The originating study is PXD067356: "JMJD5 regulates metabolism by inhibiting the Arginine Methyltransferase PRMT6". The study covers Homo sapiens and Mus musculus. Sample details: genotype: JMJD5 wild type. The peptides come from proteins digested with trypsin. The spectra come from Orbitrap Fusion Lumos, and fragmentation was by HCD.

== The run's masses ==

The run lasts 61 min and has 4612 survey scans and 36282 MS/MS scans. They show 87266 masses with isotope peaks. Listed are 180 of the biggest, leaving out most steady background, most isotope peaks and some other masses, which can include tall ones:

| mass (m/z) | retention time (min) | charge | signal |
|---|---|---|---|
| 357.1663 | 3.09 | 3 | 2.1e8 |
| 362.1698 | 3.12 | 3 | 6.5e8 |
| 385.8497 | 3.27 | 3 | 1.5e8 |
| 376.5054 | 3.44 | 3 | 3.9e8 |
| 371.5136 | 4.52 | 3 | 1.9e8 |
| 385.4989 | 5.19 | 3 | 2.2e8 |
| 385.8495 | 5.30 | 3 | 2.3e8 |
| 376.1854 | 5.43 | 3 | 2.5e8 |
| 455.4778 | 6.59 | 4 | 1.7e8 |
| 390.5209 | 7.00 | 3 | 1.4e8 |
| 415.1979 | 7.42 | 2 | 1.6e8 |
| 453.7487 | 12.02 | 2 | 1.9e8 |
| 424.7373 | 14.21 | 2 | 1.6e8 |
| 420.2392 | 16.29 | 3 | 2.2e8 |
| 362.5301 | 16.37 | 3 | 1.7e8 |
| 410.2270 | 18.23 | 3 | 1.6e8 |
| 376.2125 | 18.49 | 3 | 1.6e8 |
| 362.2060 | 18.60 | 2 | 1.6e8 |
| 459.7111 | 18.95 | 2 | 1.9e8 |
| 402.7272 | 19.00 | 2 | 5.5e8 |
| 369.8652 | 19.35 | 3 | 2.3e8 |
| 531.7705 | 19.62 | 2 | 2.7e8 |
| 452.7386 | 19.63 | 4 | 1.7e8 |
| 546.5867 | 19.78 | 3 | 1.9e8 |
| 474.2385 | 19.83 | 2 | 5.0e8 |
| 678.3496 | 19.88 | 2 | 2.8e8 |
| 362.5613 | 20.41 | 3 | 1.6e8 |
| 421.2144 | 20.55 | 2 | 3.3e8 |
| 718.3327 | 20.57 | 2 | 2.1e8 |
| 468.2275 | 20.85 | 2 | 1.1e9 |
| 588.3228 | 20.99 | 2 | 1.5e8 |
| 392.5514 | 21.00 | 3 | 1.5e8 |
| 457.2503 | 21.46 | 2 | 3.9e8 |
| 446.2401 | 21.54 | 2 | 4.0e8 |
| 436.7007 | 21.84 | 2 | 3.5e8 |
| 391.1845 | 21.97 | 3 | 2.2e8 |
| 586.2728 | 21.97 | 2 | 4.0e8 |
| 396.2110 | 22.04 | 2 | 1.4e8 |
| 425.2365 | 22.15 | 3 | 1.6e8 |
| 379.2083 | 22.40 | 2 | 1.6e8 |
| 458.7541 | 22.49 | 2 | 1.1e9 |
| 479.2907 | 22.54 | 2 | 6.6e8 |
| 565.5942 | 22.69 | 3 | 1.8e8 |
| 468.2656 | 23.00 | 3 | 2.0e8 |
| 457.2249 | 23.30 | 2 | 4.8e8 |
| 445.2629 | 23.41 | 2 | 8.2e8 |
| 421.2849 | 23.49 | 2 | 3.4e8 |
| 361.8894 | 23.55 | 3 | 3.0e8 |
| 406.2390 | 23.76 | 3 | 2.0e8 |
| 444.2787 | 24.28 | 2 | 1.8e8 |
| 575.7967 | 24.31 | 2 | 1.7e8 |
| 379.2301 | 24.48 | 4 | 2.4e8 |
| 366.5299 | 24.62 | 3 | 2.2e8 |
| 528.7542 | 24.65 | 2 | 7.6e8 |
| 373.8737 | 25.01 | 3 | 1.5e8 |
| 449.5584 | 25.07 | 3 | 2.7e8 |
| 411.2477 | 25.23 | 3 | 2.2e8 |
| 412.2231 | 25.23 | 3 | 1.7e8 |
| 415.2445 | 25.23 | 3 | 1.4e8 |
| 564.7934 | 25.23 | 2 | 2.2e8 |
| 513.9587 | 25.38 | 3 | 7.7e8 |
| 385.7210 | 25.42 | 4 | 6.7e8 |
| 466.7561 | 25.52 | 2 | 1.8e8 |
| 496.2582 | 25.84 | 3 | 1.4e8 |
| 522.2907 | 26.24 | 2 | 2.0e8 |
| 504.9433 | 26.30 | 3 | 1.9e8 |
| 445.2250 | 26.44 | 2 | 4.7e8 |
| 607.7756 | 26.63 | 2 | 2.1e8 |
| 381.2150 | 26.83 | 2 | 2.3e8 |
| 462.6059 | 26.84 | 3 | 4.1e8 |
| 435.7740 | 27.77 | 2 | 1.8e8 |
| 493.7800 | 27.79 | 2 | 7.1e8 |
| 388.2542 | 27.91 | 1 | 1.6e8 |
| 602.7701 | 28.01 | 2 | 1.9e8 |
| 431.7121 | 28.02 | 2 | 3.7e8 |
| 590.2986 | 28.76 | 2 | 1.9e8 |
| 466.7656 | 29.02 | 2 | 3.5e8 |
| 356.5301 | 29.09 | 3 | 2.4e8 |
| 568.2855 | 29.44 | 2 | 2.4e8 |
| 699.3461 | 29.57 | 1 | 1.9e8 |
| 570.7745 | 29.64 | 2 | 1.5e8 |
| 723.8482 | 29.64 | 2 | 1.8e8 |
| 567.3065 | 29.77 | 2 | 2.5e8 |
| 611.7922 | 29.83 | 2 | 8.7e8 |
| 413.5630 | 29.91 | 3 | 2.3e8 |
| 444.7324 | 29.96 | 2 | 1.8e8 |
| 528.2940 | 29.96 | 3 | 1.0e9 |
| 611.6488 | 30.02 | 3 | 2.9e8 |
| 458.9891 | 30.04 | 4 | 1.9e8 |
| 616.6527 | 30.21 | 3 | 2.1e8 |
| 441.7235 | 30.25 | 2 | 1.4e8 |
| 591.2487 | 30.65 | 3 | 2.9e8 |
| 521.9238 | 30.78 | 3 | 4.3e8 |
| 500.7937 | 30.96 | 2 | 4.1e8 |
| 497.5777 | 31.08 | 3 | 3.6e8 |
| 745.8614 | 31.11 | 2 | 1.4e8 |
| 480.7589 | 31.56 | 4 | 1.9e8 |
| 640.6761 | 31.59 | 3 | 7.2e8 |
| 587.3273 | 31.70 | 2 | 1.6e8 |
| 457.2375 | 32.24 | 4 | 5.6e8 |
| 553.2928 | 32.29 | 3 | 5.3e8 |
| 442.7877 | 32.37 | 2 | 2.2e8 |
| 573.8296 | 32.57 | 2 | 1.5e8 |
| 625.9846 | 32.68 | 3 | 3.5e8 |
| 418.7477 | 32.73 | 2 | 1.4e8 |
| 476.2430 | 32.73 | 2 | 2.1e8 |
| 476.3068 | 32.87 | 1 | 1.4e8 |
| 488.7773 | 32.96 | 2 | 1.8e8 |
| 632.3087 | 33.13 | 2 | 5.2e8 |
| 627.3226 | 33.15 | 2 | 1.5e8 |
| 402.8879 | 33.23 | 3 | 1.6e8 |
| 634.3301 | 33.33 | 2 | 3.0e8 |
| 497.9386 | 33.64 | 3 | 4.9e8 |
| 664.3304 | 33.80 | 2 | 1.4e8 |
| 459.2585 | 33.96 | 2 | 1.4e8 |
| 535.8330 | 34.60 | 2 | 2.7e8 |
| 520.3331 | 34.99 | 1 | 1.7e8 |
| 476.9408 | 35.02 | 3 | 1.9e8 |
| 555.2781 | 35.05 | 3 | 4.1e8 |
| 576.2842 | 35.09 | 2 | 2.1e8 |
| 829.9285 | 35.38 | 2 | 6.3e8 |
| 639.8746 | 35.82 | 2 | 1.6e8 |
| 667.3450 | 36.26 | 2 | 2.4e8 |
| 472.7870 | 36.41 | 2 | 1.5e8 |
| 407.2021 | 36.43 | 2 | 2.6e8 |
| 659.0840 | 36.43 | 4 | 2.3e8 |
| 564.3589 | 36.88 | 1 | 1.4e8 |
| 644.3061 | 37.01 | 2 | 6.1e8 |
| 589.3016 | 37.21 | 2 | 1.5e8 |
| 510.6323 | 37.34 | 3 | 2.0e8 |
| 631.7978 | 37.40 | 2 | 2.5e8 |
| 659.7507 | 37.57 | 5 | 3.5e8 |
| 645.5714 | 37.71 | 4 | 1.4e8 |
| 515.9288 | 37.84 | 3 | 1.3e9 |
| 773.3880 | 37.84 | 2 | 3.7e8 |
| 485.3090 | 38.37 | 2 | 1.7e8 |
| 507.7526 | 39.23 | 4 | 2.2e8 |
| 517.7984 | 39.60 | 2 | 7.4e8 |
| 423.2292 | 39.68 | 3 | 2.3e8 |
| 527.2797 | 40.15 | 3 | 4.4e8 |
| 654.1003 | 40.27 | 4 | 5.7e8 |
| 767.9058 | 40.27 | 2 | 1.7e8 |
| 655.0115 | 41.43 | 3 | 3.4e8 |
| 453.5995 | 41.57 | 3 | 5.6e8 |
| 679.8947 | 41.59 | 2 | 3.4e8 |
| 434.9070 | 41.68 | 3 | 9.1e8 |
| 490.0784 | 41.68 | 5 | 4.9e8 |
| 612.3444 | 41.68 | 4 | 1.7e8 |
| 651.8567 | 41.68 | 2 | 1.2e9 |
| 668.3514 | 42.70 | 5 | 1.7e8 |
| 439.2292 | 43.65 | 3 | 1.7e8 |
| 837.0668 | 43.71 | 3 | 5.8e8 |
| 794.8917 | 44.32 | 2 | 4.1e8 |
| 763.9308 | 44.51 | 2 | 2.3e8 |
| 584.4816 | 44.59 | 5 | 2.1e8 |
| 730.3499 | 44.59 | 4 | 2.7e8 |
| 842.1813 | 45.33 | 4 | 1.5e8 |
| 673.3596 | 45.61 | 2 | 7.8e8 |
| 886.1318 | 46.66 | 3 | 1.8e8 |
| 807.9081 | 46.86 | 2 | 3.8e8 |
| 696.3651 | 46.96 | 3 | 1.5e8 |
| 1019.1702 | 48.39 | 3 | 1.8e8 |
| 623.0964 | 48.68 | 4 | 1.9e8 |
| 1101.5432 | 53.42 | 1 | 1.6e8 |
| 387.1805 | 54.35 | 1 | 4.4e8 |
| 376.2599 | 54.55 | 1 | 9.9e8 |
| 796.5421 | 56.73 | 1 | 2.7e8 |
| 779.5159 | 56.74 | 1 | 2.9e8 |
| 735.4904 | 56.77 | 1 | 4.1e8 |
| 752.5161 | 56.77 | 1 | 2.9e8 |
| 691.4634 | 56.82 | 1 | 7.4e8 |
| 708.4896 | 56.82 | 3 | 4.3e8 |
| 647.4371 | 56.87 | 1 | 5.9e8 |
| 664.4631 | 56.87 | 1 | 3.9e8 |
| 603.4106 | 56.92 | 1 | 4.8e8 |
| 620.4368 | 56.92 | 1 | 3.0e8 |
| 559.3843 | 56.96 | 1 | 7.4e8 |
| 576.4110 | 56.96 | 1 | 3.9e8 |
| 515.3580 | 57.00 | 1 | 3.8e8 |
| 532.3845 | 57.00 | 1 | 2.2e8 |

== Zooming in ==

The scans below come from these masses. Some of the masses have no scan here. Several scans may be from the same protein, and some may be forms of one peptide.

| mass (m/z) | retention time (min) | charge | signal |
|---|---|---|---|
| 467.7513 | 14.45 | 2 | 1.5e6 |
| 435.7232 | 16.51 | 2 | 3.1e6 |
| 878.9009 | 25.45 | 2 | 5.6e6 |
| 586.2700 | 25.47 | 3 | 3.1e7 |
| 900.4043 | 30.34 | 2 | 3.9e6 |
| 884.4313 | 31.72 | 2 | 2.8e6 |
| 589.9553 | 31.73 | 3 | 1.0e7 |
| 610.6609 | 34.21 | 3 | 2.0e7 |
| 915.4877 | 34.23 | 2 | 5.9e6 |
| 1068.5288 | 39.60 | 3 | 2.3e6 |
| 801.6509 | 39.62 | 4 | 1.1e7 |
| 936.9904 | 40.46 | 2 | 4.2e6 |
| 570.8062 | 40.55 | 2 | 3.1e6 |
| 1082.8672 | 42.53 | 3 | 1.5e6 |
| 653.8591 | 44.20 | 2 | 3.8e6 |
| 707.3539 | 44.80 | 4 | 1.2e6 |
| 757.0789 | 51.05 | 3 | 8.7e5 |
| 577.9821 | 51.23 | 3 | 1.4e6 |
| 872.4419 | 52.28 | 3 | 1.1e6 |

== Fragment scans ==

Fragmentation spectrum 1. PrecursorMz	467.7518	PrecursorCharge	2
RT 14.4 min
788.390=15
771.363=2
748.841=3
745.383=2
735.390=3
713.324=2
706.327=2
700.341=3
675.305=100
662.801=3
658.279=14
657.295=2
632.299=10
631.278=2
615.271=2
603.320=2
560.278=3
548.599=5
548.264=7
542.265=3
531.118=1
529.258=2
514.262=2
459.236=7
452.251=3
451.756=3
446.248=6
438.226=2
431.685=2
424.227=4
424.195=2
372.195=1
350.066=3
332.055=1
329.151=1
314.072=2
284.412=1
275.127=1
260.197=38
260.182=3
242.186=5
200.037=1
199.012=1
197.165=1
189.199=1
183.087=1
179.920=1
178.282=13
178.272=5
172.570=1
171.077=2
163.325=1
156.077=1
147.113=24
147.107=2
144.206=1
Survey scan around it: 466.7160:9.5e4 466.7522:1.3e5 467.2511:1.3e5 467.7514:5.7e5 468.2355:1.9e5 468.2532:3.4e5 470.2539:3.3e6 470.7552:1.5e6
Candidate sequences: {"(carb)-RTASTDLK": 0.85}
Peaks accounted for: 147.113 is y1, 242.186 is y2-H2O, 260.197 is y2, 329.151 is b6-H2O++, 372.195 is b3, 542.265 is b5-H2O, 560.278 is b5, 657.295 is b6-H2O, 658.279 is b6-NH3, 675.305 is b6, 735.390 is y7, 771.363 is b7-NH3, 788.390 is b7

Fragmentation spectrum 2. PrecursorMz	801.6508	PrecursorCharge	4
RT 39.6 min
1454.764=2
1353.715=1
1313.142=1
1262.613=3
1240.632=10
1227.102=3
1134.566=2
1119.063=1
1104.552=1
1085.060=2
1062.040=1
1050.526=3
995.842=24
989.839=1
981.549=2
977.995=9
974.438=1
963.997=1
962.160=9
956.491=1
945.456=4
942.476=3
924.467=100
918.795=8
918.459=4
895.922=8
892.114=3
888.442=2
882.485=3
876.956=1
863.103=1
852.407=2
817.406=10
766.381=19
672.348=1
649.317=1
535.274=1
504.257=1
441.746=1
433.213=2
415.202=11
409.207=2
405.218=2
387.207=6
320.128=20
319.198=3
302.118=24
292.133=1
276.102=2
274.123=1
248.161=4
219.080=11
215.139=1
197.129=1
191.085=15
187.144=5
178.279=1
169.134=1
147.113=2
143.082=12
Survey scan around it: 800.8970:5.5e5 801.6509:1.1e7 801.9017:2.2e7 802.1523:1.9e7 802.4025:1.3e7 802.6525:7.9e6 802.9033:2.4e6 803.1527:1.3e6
Candidate sequences: {"SMTLPSYRPAPLVSGDLRENMAPANSEATK": 0.99}
Peaks accounted for: 147.113 is y1, 187.144 is int(TL-CO), 191.085 is a2, 197.129 is int(TL-H2O), 215.139 is int(TL), 219.080 is b2, 248.161 is y2, 292.133 is a3, 302.118 is b3-H2O, 319.198 is y3, 320.128 is b3, 405.218 is a4, 409.207 is y8++, 415.202 is b4-H2O, 433.213 is b4, 504.257 is int(PSYR), 535.274 is y5, 649.317 is y6, 672.348 is int(PSYRPA), 766.381 is y14++, 817.406 is y8, 852.407 is y16++, 863.103 is y24+++, 888.442 is y9, 892.114 is y25+++, 895.922 is y17++, 918.459 is b8-H2O, 924.467 is y26+++, 945.456 is y18++, 962.160 is y27+++, 995.842 is y28+++, 1050.526 is y20++, 1104.552 is b10, 1134.566 is y22++

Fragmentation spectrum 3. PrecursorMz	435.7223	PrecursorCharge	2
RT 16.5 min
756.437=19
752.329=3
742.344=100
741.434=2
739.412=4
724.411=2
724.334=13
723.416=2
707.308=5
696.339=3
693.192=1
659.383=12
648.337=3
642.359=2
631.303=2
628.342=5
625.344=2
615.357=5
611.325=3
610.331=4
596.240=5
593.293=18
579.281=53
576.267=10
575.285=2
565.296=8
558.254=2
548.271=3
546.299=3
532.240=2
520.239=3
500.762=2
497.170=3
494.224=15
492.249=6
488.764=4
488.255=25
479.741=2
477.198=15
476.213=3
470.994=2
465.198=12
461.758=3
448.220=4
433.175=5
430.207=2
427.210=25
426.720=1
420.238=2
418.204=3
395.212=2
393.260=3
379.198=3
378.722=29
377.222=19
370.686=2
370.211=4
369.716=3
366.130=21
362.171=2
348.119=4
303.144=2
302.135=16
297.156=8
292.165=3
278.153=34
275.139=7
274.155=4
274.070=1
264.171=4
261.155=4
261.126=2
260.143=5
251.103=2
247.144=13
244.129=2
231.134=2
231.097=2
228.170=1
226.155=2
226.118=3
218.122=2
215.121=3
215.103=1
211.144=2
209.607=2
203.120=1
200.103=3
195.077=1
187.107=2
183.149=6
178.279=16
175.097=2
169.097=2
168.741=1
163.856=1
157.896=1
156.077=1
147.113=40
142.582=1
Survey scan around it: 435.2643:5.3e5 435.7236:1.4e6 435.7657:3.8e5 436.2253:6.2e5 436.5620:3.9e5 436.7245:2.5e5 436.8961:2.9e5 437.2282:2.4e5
Candidate sequences: {"KYSDVMK": 0.99}
Peaks accounted for: 147.113 is y1, 187.107 is int(DV-CO), 215.103 is int(DV), 251.103 is int(YS), 260.143 is y2-H2O, 261.126 is y2-NH3, 264.171 is a2, 274.155 is b2-H2O, 275.139 is b2-NH3, 278.153 is y2, 292.165 is b2, 302.135 is int(SDV), 348.119 is int(YSD-H2O), 362.171 is b3-NH3, 366.130 is int(YSD), 377.222 is y3, 379.198 is b3, 426.720 is p-H2O++, 427.210 is p-NH3++, 433.175 is int(SDVM), 465.198 is int(YSDV), 476.213 is b4-H2O, 477.198 is b4-NH3, 492.249 is y4, 494.224 is b4, 565.296 is a5, 575.285 is b5-H2O, 576.267 is b5-NH3, 579.281 is y5, 593.293 is b5, 696.339 is a6, 707.308 is b6-NH3, 724.334 is b6, 742.344 is y6

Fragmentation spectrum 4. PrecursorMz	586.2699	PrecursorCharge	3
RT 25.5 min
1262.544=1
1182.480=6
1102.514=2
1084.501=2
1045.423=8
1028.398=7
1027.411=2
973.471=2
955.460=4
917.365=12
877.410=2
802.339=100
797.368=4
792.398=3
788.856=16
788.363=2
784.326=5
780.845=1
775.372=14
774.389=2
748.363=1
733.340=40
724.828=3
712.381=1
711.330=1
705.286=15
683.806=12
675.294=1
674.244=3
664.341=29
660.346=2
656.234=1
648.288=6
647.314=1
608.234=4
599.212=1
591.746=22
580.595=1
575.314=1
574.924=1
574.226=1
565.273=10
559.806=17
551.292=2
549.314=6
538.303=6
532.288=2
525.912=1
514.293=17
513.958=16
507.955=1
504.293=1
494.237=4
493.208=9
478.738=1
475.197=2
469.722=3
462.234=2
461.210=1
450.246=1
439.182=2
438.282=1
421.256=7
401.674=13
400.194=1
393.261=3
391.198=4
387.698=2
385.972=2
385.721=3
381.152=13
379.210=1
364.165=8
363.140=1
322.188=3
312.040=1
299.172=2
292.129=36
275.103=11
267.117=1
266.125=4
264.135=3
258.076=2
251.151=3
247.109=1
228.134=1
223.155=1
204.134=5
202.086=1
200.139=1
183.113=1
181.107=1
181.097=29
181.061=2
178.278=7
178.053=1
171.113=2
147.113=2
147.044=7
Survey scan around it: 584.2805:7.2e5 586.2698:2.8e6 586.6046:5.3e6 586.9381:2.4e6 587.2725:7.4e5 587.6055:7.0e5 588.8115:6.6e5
Candidate sequences: {"YQVAIHQDPPDEC(cam)GK": 0.99}
Peaks accounted for: 147.113 is y1, 171.113 is int(VA), 200.139 is int(QV-CO), 204.134 is y2, 223.155 is int(IH-CO), 228.134 is int(QV), 247.109 is y4++, 251.151 is int(IH), 264.135 is a2, 266.125 is int(HQ), 275.103 is b2-NH3, 292.129 is b2, 299.172 is int(QVA), 322.188 is int(AIH), 364.165 is y3, 379.210 is int(IHQ), 381.152 is int(HQD), 391.198 is b3, 401.674 is y7++, 421.256 is int(VAIH), 439.182 is int(PPDE), 450.246 is int(AIHQ), 462.234 is b4, 469.722 is b8-NH3++, 475.197 is y4-H2O, 493.208 is y4, 494.237 is int(IHQD), 575.314 is b5, 580.595 is p-NH3+++, 591.746 is y10++, 599.212 is int(PPDEC(cam)), 608.234 is y5, 648.288 is y11++, 656.234 is int(PPDEC(cam)G), 675.294 is y12-NH3++, 683.806 is y12++, 705.286 is y6, 712.381 is b6, 724.828 is y13-NH3++, 733.340 is y13++, 784.326 is y7-H2O, 788.363 is y14-H2O++, 788.856 is y14-NH3++, 797.368 is y14++, 802.339 is y7, 917.365 is y8, 955.460 is b8, 1027.411 is y9-H2O, 1028.398 is y9-NH3, 1045.423 is y9, 1182.480 is y10

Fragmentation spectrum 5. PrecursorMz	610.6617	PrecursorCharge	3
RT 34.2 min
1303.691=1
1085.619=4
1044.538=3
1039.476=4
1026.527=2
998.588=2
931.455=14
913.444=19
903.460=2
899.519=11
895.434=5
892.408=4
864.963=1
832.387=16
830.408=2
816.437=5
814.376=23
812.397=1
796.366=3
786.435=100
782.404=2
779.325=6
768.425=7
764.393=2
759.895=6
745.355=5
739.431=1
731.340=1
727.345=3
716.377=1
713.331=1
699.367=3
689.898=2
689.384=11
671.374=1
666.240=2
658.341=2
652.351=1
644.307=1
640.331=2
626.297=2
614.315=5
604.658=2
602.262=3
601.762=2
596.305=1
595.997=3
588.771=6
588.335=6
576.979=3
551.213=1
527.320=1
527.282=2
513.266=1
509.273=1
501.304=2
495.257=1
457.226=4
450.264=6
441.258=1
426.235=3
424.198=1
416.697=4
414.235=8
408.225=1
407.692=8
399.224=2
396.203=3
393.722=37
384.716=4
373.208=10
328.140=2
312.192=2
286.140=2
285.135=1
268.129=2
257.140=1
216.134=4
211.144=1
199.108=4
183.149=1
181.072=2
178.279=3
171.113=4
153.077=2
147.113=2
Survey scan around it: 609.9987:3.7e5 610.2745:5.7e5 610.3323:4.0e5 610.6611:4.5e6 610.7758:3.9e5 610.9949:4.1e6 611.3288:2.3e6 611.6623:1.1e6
Candidate sequences: {"TPLSQSMSVLPTSKPEK": 0.99}
Peaks accounted for: 147.113 is y1, 171.113 is a2, 183.149 is int(PL-CO), 199.108 is b2, 211.144 is int(PL), 216.134 is int(SK), 268.129 is int(PTS-H2O), 286.140 is int(PTS), 312.192 is b3, 373.208 is y3, 384.716 is y7-H2O++, 393.722 is y7++, 399.224 is b4, 414.235 is int(PTSK), 426.235 is int(PLSQ), 441.258 is y8-H2O++, 450.264 is y8++, 501.304 is y4, 509.273 is b5-H2O, 513.266 is int(PLSQS), 527.282 is b5, 576.979 is y16+++, 588.335 is y5, 596.305 is b6-H2O, 604.658 is p-H2O+++, 614.315 is b6, 640.331 is int(PTSKPE), 644.307 is int(PLSQSM), 652.351 is y12++, 671.374 is y6-H2O, 689.384 is y6, 716.377 is y13++, 727.345 is b7-H2O, 745.355 is b7, 759.895 is y14++, 768.425 is y7-H2O, 786.435 is y7, 814.376 is b8-H2O, 816.437 is y15++, 832.387 is b8, 864.963 is y16++, 899.519 is y8, 903.460 is a9, 913.444 is b9-H2O, 931.455 is b9, 998.588 is y9, 1026.527 is b10-H2O, 1044.538 is b10, 1085.619 is y10, 1303.691 is y12

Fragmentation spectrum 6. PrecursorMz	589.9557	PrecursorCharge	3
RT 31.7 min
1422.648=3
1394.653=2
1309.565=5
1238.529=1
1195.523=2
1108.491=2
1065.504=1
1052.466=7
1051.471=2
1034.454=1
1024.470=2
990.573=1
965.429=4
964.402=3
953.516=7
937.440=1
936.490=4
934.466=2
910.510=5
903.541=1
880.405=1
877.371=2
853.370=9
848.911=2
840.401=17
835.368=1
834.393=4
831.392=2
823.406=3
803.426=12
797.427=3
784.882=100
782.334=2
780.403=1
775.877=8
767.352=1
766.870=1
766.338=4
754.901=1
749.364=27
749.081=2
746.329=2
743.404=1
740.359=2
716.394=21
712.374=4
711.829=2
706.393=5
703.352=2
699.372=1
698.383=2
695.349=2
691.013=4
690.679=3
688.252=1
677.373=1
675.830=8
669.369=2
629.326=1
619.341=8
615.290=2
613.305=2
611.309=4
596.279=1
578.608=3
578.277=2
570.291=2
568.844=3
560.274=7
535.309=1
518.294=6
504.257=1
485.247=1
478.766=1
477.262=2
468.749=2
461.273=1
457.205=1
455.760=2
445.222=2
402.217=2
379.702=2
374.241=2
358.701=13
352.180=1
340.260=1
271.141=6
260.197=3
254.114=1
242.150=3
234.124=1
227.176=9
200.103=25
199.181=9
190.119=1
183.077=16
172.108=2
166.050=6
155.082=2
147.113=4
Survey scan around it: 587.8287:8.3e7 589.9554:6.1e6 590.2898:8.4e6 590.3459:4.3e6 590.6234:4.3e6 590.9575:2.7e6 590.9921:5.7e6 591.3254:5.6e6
Candidate sequences: {"AQAFERMMSPTGSNLK": 0.99}
Peaks accounted for: 147.113 is y1, 172.108 is a2, 183.077 is b2-NH3, 200.103 is b2, 254.114 is b3-NH3, 260.197 is y2, 271.141 is b3, 352.180 is b6++, 358.701 is y7++, 374.241 is y3, 402.217 is y8++, 457.205 is int(PTGSN), 461.273 is y4, 504.257 is int(AFER), 518.294 is y5, 570.291 is int(PTGSNL), 611.309 is y11++, 619.341 is y6, 675.830 is y12++, 698.383 is y7-H2O, 699.372 is y7-NH3, 703.352 is b6, 716.394 is y7, 740.359 is y13-H2O++, 746.329 is b14-NH3++, 749.364 is y13++, 775.877 is y14-H2O++, 784.882 is y14++, 803.426 is y8, 834.393 is b7, 840.401 is y15-NH3++, 848.911 is y15++, 934.466 is y9, 937.440 is a8, 965.429 is b8, 1024.470 is a9, 1034.454 is b9-H2O, 1052.466 is b9, 1065.504 is y10

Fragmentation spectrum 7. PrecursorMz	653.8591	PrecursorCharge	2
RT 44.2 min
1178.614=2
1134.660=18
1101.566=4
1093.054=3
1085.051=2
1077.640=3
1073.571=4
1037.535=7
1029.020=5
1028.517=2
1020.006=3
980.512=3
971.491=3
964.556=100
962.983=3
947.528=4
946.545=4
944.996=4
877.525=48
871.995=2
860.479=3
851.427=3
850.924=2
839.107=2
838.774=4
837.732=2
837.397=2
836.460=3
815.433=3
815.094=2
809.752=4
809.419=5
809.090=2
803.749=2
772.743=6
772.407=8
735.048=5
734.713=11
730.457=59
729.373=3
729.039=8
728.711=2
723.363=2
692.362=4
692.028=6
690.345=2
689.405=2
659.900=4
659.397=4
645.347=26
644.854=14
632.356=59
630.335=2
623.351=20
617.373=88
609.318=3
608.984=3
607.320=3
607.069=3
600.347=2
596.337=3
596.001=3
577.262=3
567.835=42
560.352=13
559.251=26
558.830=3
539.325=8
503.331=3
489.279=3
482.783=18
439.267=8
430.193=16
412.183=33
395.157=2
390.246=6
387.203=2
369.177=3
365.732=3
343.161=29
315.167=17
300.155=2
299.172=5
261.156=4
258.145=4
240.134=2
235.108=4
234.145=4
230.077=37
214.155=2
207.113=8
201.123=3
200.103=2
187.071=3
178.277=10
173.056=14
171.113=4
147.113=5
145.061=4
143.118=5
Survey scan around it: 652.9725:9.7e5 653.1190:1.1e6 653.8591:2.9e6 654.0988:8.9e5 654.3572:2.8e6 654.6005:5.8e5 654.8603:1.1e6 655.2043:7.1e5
Candidate sequences: {"(carb)-EGLSFLGGLRSK": 0.90}
Peaks accounted for: 143.118 is int(GL-CO), 145.061 is a1, 147.113 is y1, 171.113 is int(GL), 173.056 is b1, 201.123 is int(LS), 207.113 is int(SF-CO), 230.077 is b2, 234.145 is y2, 235.108 is int(SF), 240.134 is int(GLS-H2O), 258.145 is int(GLS), 315.167 is a3, 343.161 is b3, 365.732 is y7++, 390.246 is y3, 412.183 is b4-H2O, 430.193 is b4, 439.267 is y8++, 482.783 is y9++, 503.331 is y4, 539.325 is y10++, 558.830 is y11-H2O++, 559.251 is b5-H2O, 560.352 is y5, 567.835 is y11++, 577.262 is b5, 600.347 is y6-NH3, 617.373 is y6, 644.854 is p-H2O++, 645.347 is p-NH3++, 690.345 is b6, 730.457 is y7, 877.525 is y8, 946.545 is y9-H2O, 947.528 is y9-NH3, 964.556 is y9, 1073.571 is b10, 1077.640 is y10, 1134.660 is y11

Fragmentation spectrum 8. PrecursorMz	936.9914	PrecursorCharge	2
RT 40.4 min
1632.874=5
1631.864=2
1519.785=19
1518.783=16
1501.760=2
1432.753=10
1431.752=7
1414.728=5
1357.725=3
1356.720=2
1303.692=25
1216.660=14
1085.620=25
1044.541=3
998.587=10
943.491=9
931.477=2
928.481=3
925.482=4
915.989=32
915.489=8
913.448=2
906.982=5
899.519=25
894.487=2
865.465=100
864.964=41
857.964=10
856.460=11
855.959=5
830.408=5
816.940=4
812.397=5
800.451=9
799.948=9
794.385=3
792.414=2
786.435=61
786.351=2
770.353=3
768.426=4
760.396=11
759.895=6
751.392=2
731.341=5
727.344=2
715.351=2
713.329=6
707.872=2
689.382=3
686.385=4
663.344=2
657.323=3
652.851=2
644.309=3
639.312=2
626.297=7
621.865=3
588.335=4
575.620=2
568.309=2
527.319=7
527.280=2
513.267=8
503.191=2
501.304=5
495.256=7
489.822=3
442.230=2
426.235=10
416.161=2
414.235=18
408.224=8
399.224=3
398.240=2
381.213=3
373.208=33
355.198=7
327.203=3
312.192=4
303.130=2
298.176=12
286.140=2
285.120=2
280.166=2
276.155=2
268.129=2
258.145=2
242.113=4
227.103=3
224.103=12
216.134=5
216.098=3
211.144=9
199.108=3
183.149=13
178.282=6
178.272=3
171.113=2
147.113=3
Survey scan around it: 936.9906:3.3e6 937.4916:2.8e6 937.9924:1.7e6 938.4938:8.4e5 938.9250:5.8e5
Relative to scan 5, the neutral mass is about 43.00 Da heavier. Shared peaks include scan 5's y6, y7, y8, y9, y10, y12, y14++ and y16++. Shifted by that mass: scan 5's b2 to 242.113, b3 to 355.198, b4 to 442.230, b6 to 657.323.
Candidate sequences: {"(carb)-TPLSQSMSVLPTSKPEK": 0.90}
Peaks accounted for: 147.113 is y1, 171.113 is int(PT-CO), 183.149 is int(PL-CO), 199.108 is int(PT), 211.144 is int(PL), 216.098 is int(SQ), 216.134 is int(SK), 224.103 is b2-H2O, 227.103 is int(PE), 242.113 is b2, 258.145 is y2-H2O, 268.129 is int(PTS-H2O), 276.155 is y2, 280.166 is int(PLS-H2O), 285.120 is int(SQS-H2O), 286.140 is int(PTS), 298.176 is int(PLS), 303.130 is int(SQS), 312.192 is int(LPT), 327.203 is a3, 355.198 is b3, 373.208 is y3, 399.224 is int(LPTS), 414.235 is a4, 426.235 is int(PLSQ), 442.230 is b4, 501.304 is y4, 513.267 is int(PLSQS), 588.335 is y5, 639.312 is b6-H2O, 644.309 is int(PLSQSM), 657.323 is b6, 689.382 is y6, 707.872 is y13-NH3++, 759.895 is y14++, 760.396 is y14++ M+1, 768.426 is y7-H2O, 770.353 is b7-H2O, 786.435 is y7, 855.959 is y16-H2O++, 864.964 is y16++, 899.519 is y8, 928.481 is p-NH3++, 998.587 is y9, 1085.620 is y10, 1216.660 is y11, 1303.692 is y12, 1414.728 is y13-NH3, 1431.752 is y13, 1432.753 is y13 M+1, 1501.760 is y14-NH3, 1518.783 is y14, 1519.785 is y14 M+1, 1631.864 is y15

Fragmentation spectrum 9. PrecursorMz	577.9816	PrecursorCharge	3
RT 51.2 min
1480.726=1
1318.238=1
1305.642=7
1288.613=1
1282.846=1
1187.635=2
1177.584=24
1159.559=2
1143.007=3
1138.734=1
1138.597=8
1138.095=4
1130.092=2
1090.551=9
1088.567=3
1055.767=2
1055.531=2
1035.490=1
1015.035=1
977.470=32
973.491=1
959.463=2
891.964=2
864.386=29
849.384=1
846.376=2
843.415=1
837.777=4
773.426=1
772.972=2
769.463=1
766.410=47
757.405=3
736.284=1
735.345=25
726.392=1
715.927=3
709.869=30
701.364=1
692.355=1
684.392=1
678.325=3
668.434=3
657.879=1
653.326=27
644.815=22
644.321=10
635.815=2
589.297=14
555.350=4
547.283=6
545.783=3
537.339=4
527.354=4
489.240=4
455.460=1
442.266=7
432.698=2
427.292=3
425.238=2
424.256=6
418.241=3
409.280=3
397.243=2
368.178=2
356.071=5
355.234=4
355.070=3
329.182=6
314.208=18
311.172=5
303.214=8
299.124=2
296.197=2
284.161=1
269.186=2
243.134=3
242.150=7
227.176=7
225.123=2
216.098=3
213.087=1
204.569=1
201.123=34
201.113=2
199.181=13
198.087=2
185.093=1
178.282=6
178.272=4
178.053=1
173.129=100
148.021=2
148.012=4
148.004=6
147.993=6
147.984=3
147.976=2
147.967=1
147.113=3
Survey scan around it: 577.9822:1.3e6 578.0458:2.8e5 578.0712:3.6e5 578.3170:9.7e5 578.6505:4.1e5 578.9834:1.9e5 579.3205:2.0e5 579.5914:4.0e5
Candidate sequences: {"SILLQSLIEGMEDRK": 0.99}
Peaks accounted for: 147.113 is y1, 173.129 is a2, 198.087 is int(QS-H2O), 199.181 is int(IL-CO), 201.113 is y3-NH3++, 201.123 is b2, 216.098 is int(QS), 225.123 is int(IE-H2O), 227.176 is int(IL), 242.150 is int(LQ), 243.134 is int(IE), 296.197 is b3-H2O, 303.214 is y2, 311.172 is int(LQS-H2O), 314.208 is b3, 329.182 is int(LQS), 355.234 is int(LLQ), 368.178 is y6++, 409.280 is b4-H2O, 418.241 is y3, 427.292 is b4, 432.698 is y7++, 442.266 is int(LLQS), 489.240 is y8++, 527.354 is a5, 537.339 is b5-H2O, 545.783 is y9++, 547.283 is y4, 555.350 is b5, 589.297 is y10++, 644.321 is y11-H2O++, 644.815 is y11-NH3++, 653.326 is y11++, 678.325 is y5, 709.869 is y12++, 735.345 is y6, 757.405 is y13-H2O++, 766.410 is y13++, 846.376 is y7-H2O, 864.386 is y7, 959.463 is y8-H2O, 977.470 is y8, 1090.551 is y9, 1177.584 is y10, 1288.613 is y11-NH3, 1305.642 is y11

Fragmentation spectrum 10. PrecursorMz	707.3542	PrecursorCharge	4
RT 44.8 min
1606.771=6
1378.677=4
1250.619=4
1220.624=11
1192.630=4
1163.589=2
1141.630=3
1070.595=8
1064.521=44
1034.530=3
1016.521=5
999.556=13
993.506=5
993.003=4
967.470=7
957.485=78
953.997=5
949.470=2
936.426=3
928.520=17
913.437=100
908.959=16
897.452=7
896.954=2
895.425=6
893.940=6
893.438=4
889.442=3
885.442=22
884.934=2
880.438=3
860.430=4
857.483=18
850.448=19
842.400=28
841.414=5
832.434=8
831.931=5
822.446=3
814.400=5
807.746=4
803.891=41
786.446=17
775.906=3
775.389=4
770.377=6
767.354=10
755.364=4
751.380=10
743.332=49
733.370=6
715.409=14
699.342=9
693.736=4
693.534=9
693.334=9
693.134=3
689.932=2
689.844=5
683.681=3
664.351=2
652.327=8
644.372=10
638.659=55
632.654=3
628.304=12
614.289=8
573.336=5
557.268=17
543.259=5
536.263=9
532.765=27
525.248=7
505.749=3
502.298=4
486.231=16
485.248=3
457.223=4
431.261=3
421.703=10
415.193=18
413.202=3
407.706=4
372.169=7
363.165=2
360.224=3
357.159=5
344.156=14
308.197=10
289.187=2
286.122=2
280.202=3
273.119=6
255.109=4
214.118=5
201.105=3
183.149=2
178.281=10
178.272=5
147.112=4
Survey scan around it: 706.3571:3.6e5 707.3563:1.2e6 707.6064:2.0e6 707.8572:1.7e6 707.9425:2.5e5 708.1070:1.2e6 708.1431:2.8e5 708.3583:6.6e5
Candidate sequences: {"ARDAAEEVAPPLPMGASVPSIDSMMRK": 0.99}
Peaks accounted for: 147.112 is y1, 286.122 is int(PMG), 308.197 is int(PPL), 357.159 is int(PMGA), 363.165 is b7-H2O++, 372.169 is b7++, 413.202 is int(PSID), 421.703 is b8++, 457.223 is b9++, 485.248 is b5, 505.749 is b10++, 532.765 is y9++, 536.263 is y15+++, 543.259 is int(PMGASV), 614.289 is b6, 638.659 is y18+++, 652.327 is y5, 689.844 is y13++, 743.332 is b7, 755.364 is y14++, 767.354 is y6, 803.891 is y15++, 814.400 is a8, 842.400 is b8, 860.430 is y16++, 880.438 is y7, 885.442 is a9, 895.425 is b9-H2O, 908.959 is y17++, 913.437 is b9, 957.485 is y18++, 967.470 is y8, 993.003 is y19++, 993.506 is y19++ M+1, 1064.521 is y9, 1163.589 is y10, 1192.630 is a12, 1220.624 is b12, 1250.619 is y11, 1378.677 is y13, 1606.771 is y15

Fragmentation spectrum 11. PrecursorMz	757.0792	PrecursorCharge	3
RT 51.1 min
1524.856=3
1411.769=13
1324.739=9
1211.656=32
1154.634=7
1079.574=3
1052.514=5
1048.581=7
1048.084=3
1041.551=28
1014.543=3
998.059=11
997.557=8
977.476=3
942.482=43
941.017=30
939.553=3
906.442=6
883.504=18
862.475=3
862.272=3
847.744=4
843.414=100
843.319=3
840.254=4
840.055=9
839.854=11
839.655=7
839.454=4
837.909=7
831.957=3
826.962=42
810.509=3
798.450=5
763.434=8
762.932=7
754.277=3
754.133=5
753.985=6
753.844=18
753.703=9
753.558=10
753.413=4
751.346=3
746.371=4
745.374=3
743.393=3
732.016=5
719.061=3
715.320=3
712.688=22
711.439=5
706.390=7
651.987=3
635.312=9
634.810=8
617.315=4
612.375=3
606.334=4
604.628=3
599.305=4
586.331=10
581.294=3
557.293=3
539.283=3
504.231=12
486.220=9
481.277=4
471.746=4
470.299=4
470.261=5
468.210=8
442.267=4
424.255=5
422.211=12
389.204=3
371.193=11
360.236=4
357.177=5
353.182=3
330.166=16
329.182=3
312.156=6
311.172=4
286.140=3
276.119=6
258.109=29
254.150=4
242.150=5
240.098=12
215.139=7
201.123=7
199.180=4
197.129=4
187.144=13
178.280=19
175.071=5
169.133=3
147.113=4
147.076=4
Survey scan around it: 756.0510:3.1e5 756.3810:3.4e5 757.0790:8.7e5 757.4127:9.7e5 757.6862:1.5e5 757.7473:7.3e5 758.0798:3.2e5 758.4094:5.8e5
Candidate sequences: {"SSTLDIGALSLGLVVPC(cam)PERGK": 0.99}
Peaks accounted for: 147.076 is a2, 147.113 is y1, 169.133 is int(VP-CO), 175.071 is b2, 187.144 is int(TL-CO), 197.129 is int(VP), 201.123 is int(LS), 215.139 is int(TL), 242.150 is int(IGA), 258.109 is b3-H2O, 276.119 is b3, 286.140 is int(DIG), 312.156 is int(TLD-H2O), 329.182 is int(GALS), 330.166 is int(TLD), 357.177 is int(DIGA), 360.236 is y3, 371.193 is b4-H2O, 389.204 is b4, 422.211 is y7++, 471.746 is y8++, 486.220 is b5-H2O, 504.231 is b5, 586.331 is y5, 599.305 is b6-H2O, 606.334 is y11++, 617.315 is b6, 706.390 is y13++, 745.374 is b8, 762.932 is y14++, 763.434 is y14++ M+1, 798.450 is y15++, 826.962 is y16++, 843.414 is y7, 883.504 is y17++, 941.017 is y18++, 942.482 is y8, 997.557 is y19++, 998.059 is y19++ M+1, 1041.551 is y9, 1048.084 is y20++, 1048.581 is y20++ M+1, 1154.634 is y10, 1211.656 is y11, 1324.739 is y12, 1411.769 is y13, 1524.856 is y14

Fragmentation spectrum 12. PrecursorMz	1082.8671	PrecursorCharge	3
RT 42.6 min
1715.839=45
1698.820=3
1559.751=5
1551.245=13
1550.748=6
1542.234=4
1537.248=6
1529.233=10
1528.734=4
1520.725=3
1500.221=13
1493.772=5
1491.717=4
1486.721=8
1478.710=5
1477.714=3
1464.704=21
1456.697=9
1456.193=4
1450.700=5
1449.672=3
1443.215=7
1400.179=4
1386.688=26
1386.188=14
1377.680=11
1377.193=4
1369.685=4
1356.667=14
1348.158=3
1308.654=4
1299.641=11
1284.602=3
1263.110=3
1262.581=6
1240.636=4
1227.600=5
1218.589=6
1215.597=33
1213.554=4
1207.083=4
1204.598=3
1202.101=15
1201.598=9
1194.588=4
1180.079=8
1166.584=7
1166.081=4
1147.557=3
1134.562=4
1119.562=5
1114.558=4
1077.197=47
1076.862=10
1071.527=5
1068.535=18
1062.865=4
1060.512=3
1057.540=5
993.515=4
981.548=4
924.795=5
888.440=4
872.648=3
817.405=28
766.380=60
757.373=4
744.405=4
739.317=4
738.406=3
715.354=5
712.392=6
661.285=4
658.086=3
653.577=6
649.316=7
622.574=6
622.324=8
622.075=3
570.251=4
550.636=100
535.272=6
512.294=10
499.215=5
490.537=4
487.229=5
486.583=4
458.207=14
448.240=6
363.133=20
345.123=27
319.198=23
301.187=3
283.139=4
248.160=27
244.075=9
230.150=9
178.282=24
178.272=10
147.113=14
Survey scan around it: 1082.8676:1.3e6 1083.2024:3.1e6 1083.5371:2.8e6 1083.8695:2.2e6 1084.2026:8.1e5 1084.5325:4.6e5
Compared with scan 2, this peptide measures about 43.01 Da heavier. Shared peaks include scan 2's y2, y3, y5, y6, y8, y9, y14++ and y22++. Moved by the same mass: scan 2's b3 to 363.133, b10 to 1147.557.
Candidate sequences: {"(carb)-SMTLPSYRPAPLVSGDLRENMAPANSEATK": 0.80}
Peaks accounted for: 147.113 is y1, 230.150 is y2-H2O, 244.075 is b2-H2O, 248.160 is y2, 283.139 is int(PAN), 301.187 is y3-H2O, 319.198 is y3, 345.123 is b3-H2O, 363.133 is b3, 448.240 is y4, 458.207 is b4-H2O, 499.215 is int(PANSE), 535.272 is y5, 570.251 is int(PANSEA), 649.316 is y6, 757.373 is y14-H2O++, 766.380 is y14++, 817.405 is y8, 888.440 is y9, 1057.540 is b19++, 1076.862 is p-H2O+++, 1077.197 is p-NH3+++, 1114.558 is b20++, 1119.562 is a10, 1134.562 is y22++, 1147.557 is b10, 1180.079 is b21++, 1207.083 is b22-NH3++, 1215.597 is b22++, 1299.641 is b24++, 1348.158 is b25-NH3++, 1356.667 is b25++, 1377.193 is y26-H2O++, 1377.680 is y26-NH3++, 1386.188 is y26++, 1386.688 is y26++ M+1, 1400.179 is b26++, 1456.193 is b27-NH3++, 1456.697 is b27-NH3++ M+1, 1464.704 is b27++, 1491.717 is b28-NH3++, 1500.221 is b28++, 1542.234 is b29-NH3++, 1550.748 is b29++, 1551.245 is b29++ M+1, 1698.820 is b16-NH3, 1715.839 is b16

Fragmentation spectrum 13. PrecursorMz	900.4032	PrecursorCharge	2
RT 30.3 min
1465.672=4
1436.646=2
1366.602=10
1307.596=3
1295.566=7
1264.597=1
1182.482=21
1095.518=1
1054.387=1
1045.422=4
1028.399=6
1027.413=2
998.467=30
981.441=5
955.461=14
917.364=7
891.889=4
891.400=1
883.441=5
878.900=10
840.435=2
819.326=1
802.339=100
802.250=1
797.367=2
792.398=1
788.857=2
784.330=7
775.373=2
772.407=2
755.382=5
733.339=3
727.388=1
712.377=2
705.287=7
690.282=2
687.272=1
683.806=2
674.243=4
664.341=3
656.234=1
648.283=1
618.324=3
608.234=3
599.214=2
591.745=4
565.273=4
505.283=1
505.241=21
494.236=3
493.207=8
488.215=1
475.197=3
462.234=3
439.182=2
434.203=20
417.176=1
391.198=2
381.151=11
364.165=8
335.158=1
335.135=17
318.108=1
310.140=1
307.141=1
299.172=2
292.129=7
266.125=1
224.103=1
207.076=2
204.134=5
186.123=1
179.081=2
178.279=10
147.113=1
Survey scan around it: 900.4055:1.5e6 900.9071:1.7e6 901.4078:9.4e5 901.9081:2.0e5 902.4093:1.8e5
Compared with scan 4, the neutral mass is about 43.00 Da heavier. Recurring here: that scan's y8, y9, y10, y10++, y11++, y12++, y13++ and y14++. Shifted by that mass: scan 4's b2 to 335.135, b3 to 434.203, b4 to 505.241, b5 to 618.324, b6 to 755.382.
Candidate sequences: {"(carb)-YQVAIHQDPPDEC(cam)GK": 0.80}
Peaks accounted for: 147.113 is y1, 179.081 is a1, 186.123 is y2-H2O, 204.134 is y2, 207.076 is b1, 266.125 is int(HQ), 299.172 is int(QVA), 307.141 is a2, 310.140 is int(DPP), 318.108 is b2-NH3, 335.135 is b2, 364.165 is y3, 381.151 is int(HQD), 417.176 is b3-NH3, 434.203 is b3, 439.182 is int(PPDE), 475.197 is y4-H2O, 488.215 is b4-NH3, 493.207 is y4, 494.236 is int(IHQD), 505.241 is b4, 591.745 is y10++, 599.214 is int(PPDEC(cam)), 608.234 is y5, 618.324 is b5, 648.283 is y11++, 656.234 is int(PPDEC(cam)G), 683.806 is y12++, 687.272 is y6-H2O, 705.287 is y6, 727.388 is a6, 733.339 is y13++, 755.382 is b6, 784.330 is y7-H2O, 788.857 is y14-NH3++, 797.367 is y14++, 802.339 is y7, 883.441 is b7, 891.400 is p-H2O++, 891.889 is p-NH3++, 917.364 is y8, 981.441 is b8-NH3, 998.467 is b8, 1027.413 is y9-H2O, 1028.399 is y9-NH3, 1045.422 is y9, 1095.518 is b9, 1182.482 is y10, 1295.566 is y11, 1307.596 is b11, 1366.602 is y12, 1436.646 is b12, 1465.672 is y13

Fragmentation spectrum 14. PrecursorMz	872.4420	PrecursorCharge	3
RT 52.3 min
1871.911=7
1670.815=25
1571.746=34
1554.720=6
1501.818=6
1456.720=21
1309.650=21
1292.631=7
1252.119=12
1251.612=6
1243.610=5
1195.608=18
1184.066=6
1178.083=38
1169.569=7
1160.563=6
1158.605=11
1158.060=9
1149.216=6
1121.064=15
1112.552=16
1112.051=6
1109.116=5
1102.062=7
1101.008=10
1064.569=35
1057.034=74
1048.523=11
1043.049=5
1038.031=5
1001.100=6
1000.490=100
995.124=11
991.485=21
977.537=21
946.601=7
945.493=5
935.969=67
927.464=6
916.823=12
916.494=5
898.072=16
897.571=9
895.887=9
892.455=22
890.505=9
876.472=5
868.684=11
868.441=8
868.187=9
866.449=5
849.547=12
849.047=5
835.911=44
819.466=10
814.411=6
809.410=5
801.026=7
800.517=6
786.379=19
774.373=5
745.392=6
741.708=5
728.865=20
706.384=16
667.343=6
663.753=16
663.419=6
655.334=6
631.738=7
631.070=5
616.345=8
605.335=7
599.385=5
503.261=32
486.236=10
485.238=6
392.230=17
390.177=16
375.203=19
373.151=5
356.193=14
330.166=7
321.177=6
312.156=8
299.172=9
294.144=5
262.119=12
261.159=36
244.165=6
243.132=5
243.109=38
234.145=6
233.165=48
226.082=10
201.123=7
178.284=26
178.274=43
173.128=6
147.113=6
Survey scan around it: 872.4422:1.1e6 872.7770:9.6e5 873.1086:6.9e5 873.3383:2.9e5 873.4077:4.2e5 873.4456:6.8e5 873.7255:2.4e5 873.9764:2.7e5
Candidate sequences: {"IFNQLESIVDFNMSSALTRQSSK": 0.99}
Peaks accounted for: 147.113 is y1, 173.128 is int(SI-CO), 201.123 is int(SI), 233.165 is a2, 234.145 is y2, 243.109 is int(NQ), 243.132 is int(LE), 261.159 is b2, 262.119 is int(FN), 312.156 is int(LES-H2O), 321.177 is y3, 330.166 is int(LES), 356.193 is int(NQL), 375.203 is b3, 390.177 is int(FNQ), 485.238 is int(NQLE), 486.236 is b4-NH3, 503.261 is b4, 605.335 is y5, 616.345 is b5, 655.334 is y12++, 706.384 is y6, 728.865 is y13++, 745.392 is b6, 786.379 is y14++, 814.411 is b7-H2O, 819.466 is y7, 835.911 is y15++, 890.505 is y8, 892.455 is y16++, 927.464 is y17-NH3++, 935.969 is y17++, 977.537 is y9, 991.485 is y18-H2O++, 1000.490 is y18++, 1048.523 is y19-NH3++, 1057.034 is y19++, 1064.569 is y10, 1112.051 is y20-H2O++, 1112.552 is y20-NH3++, 1121.064 is y20++, 1169.569 is y21-NH3++, 1178.083 is y21++, 1195.608 is y11, 1251.612 is y22++, 1252.119 is y22++ M+1, 1292.631 is y12-NH3, 1309.650 is y12, 1456.720 is y13, 1554.720 is y14-NH3, 1571.746 is y14, 1670.815 is y15

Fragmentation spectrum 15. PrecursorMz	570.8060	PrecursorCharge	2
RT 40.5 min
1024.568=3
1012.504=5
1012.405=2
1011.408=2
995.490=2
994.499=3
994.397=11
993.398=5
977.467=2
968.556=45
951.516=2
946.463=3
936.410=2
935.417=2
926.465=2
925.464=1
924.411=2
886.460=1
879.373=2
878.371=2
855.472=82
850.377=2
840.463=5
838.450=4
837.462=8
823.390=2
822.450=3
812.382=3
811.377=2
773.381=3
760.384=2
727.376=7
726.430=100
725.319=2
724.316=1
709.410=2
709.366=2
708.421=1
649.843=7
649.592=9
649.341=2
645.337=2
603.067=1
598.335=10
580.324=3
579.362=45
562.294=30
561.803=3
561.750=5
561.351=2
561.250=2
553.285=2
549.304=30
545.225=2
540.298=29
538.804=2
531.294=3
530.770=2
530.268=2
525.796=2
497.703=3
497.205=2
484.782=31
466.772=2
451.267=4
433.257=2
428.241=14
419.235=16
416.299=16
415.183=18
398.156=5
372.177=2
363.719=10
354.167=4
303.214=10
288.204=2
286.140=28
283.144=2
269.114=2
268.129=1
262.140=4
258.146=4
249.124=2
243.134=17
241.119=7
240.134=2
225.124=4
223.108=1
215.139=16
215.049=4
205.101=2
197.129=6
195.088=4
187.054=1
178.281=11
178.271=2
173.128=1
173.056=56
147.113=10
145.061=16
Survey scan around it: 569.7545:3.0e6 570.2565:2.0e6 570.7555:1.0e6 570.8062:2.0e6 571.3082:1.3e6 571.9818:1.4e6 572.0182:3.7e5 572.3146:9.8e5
Candidate sequences: {"(carb)-ELEFYLRK": 0.90}
Peaks accounted for: 145.061 is a1, 147.113 is y1, 173.056 is b1, 215.139 is int(LE-CO), 225.124 is int(LE-H2O), 243.134 is int(LE), 258.146 is a2, 268.129 is b2-H2O, 286.140 is b2, 303.214 is y2, 363.719 is y5++, 415.183 is b3, 416.299 is y3, 419.235 is y6-H2O++, 428.241 is y6++, 433.257 is int(YLR), 484.782 is y7++, 561.351 is y4-H2O, 561.803 is p-H2O++, 562.294 is p-NH3++, 579.362 is y4, 580.324 is int(FYLR), 709.410 is y5-NH3, 725.319 is b5, 726.430 is y5, 837.462 is y6-H2O, 838.450 is y6-NH3, 855.472 is y6, 968.556 is y7, 977.467 is b7-NH3, 994.499 is b7

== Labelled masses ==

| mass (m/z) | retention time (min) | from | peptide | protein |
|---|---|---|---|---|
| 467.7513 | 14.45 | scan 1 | (carb)-RTASTDLK | RAB11FIP1 |
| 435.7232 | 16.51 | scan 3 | KYSDVMK | ZFYVE16 |
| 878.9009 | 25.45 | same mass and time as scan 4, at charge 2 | YQVAIHQDPPDEC(cam)GK | ATE1 |
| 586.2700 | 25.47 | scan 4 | YQVAIHQDPPDEC(cam)GK | ATE1 |
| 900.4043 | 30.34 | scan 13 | (carb)-YQVAIHQDPPDEC(cam)GK (uncertain) | ATE1, if the peptide is right |
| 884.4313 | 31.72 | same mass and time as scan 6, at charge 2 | AQAFERMMSPTGSNLK | ZFYVE16 |
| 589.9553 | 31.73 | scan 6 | AQAFERMMSPTGSNLK | ZFYVE16 |
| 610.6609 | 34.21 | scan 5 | TPLSQSMSVLPTSKPEK | RAB11FIP1 |
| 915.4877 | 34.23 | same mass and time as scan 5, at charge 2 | TPLSQSMSVLPTSKPEK | RAB11FIP1 |
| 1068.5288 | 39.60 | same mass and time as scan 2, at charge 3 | SMTLPSYRPAPLVSGDLRENMAPANSEATK | RAB11FIP1 |
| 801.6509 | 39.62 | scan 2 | SMTLPSYRPAPLVSGDLRENMAPANSEATK | RAB11FIP1 |
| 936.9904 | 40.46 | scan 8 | (carb)-TPLSQSMSVLPTSKPEK | RAB11FIP1 |
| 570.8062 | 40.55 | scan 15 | (carb)-ELEFYLRK | RPS8 |
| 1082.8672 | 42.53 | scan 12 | (carb)-SMTLPSYRPAPLVSGDLRENMAPANSEATK (uncertain) | RAB11FIP1, if the peptide is right |
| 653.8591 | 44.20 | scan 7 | (carb)-EGLSFLGGLRSK | RAB11FIP1 |
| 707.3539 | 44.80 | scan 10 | ARDAAEEVAPPLPMGASVPSIDSMMRK | RAB11FIP1 |
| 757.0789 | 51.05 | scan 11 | SSTLDIGALSLGLVVPC(cam)PERGK | RAB11FIP1 |
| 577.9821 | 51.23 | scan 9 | SILLQSLIEGMEDRK | ZFYVE16 |
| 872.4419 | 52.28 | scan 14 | IFNQLESIVDFNMSSALTRQSSK | ZFYVE16 |

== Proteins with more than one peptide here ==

- Scans 1, 2, 5, 7, 8, 10 and 11: 6 peptides of Rab11 family-interacting protein 1 (RAB11FIP1, Q6WKZ4). These scans cover residues 229-245, 277-284, 297-308, 392-421, 764-790 and 991-1012 of its 1283 residues. Scan 12 may belong here too.
- Scans 3, 6, 9 and 14: 4 peptides of Zinc finger FYVE domain-containing protein 16 (ZFYVE16, Q7Z3T8). These scans cover residues 232-254, 441-455, 807-822 and 1262-1268 of its 1539 residues.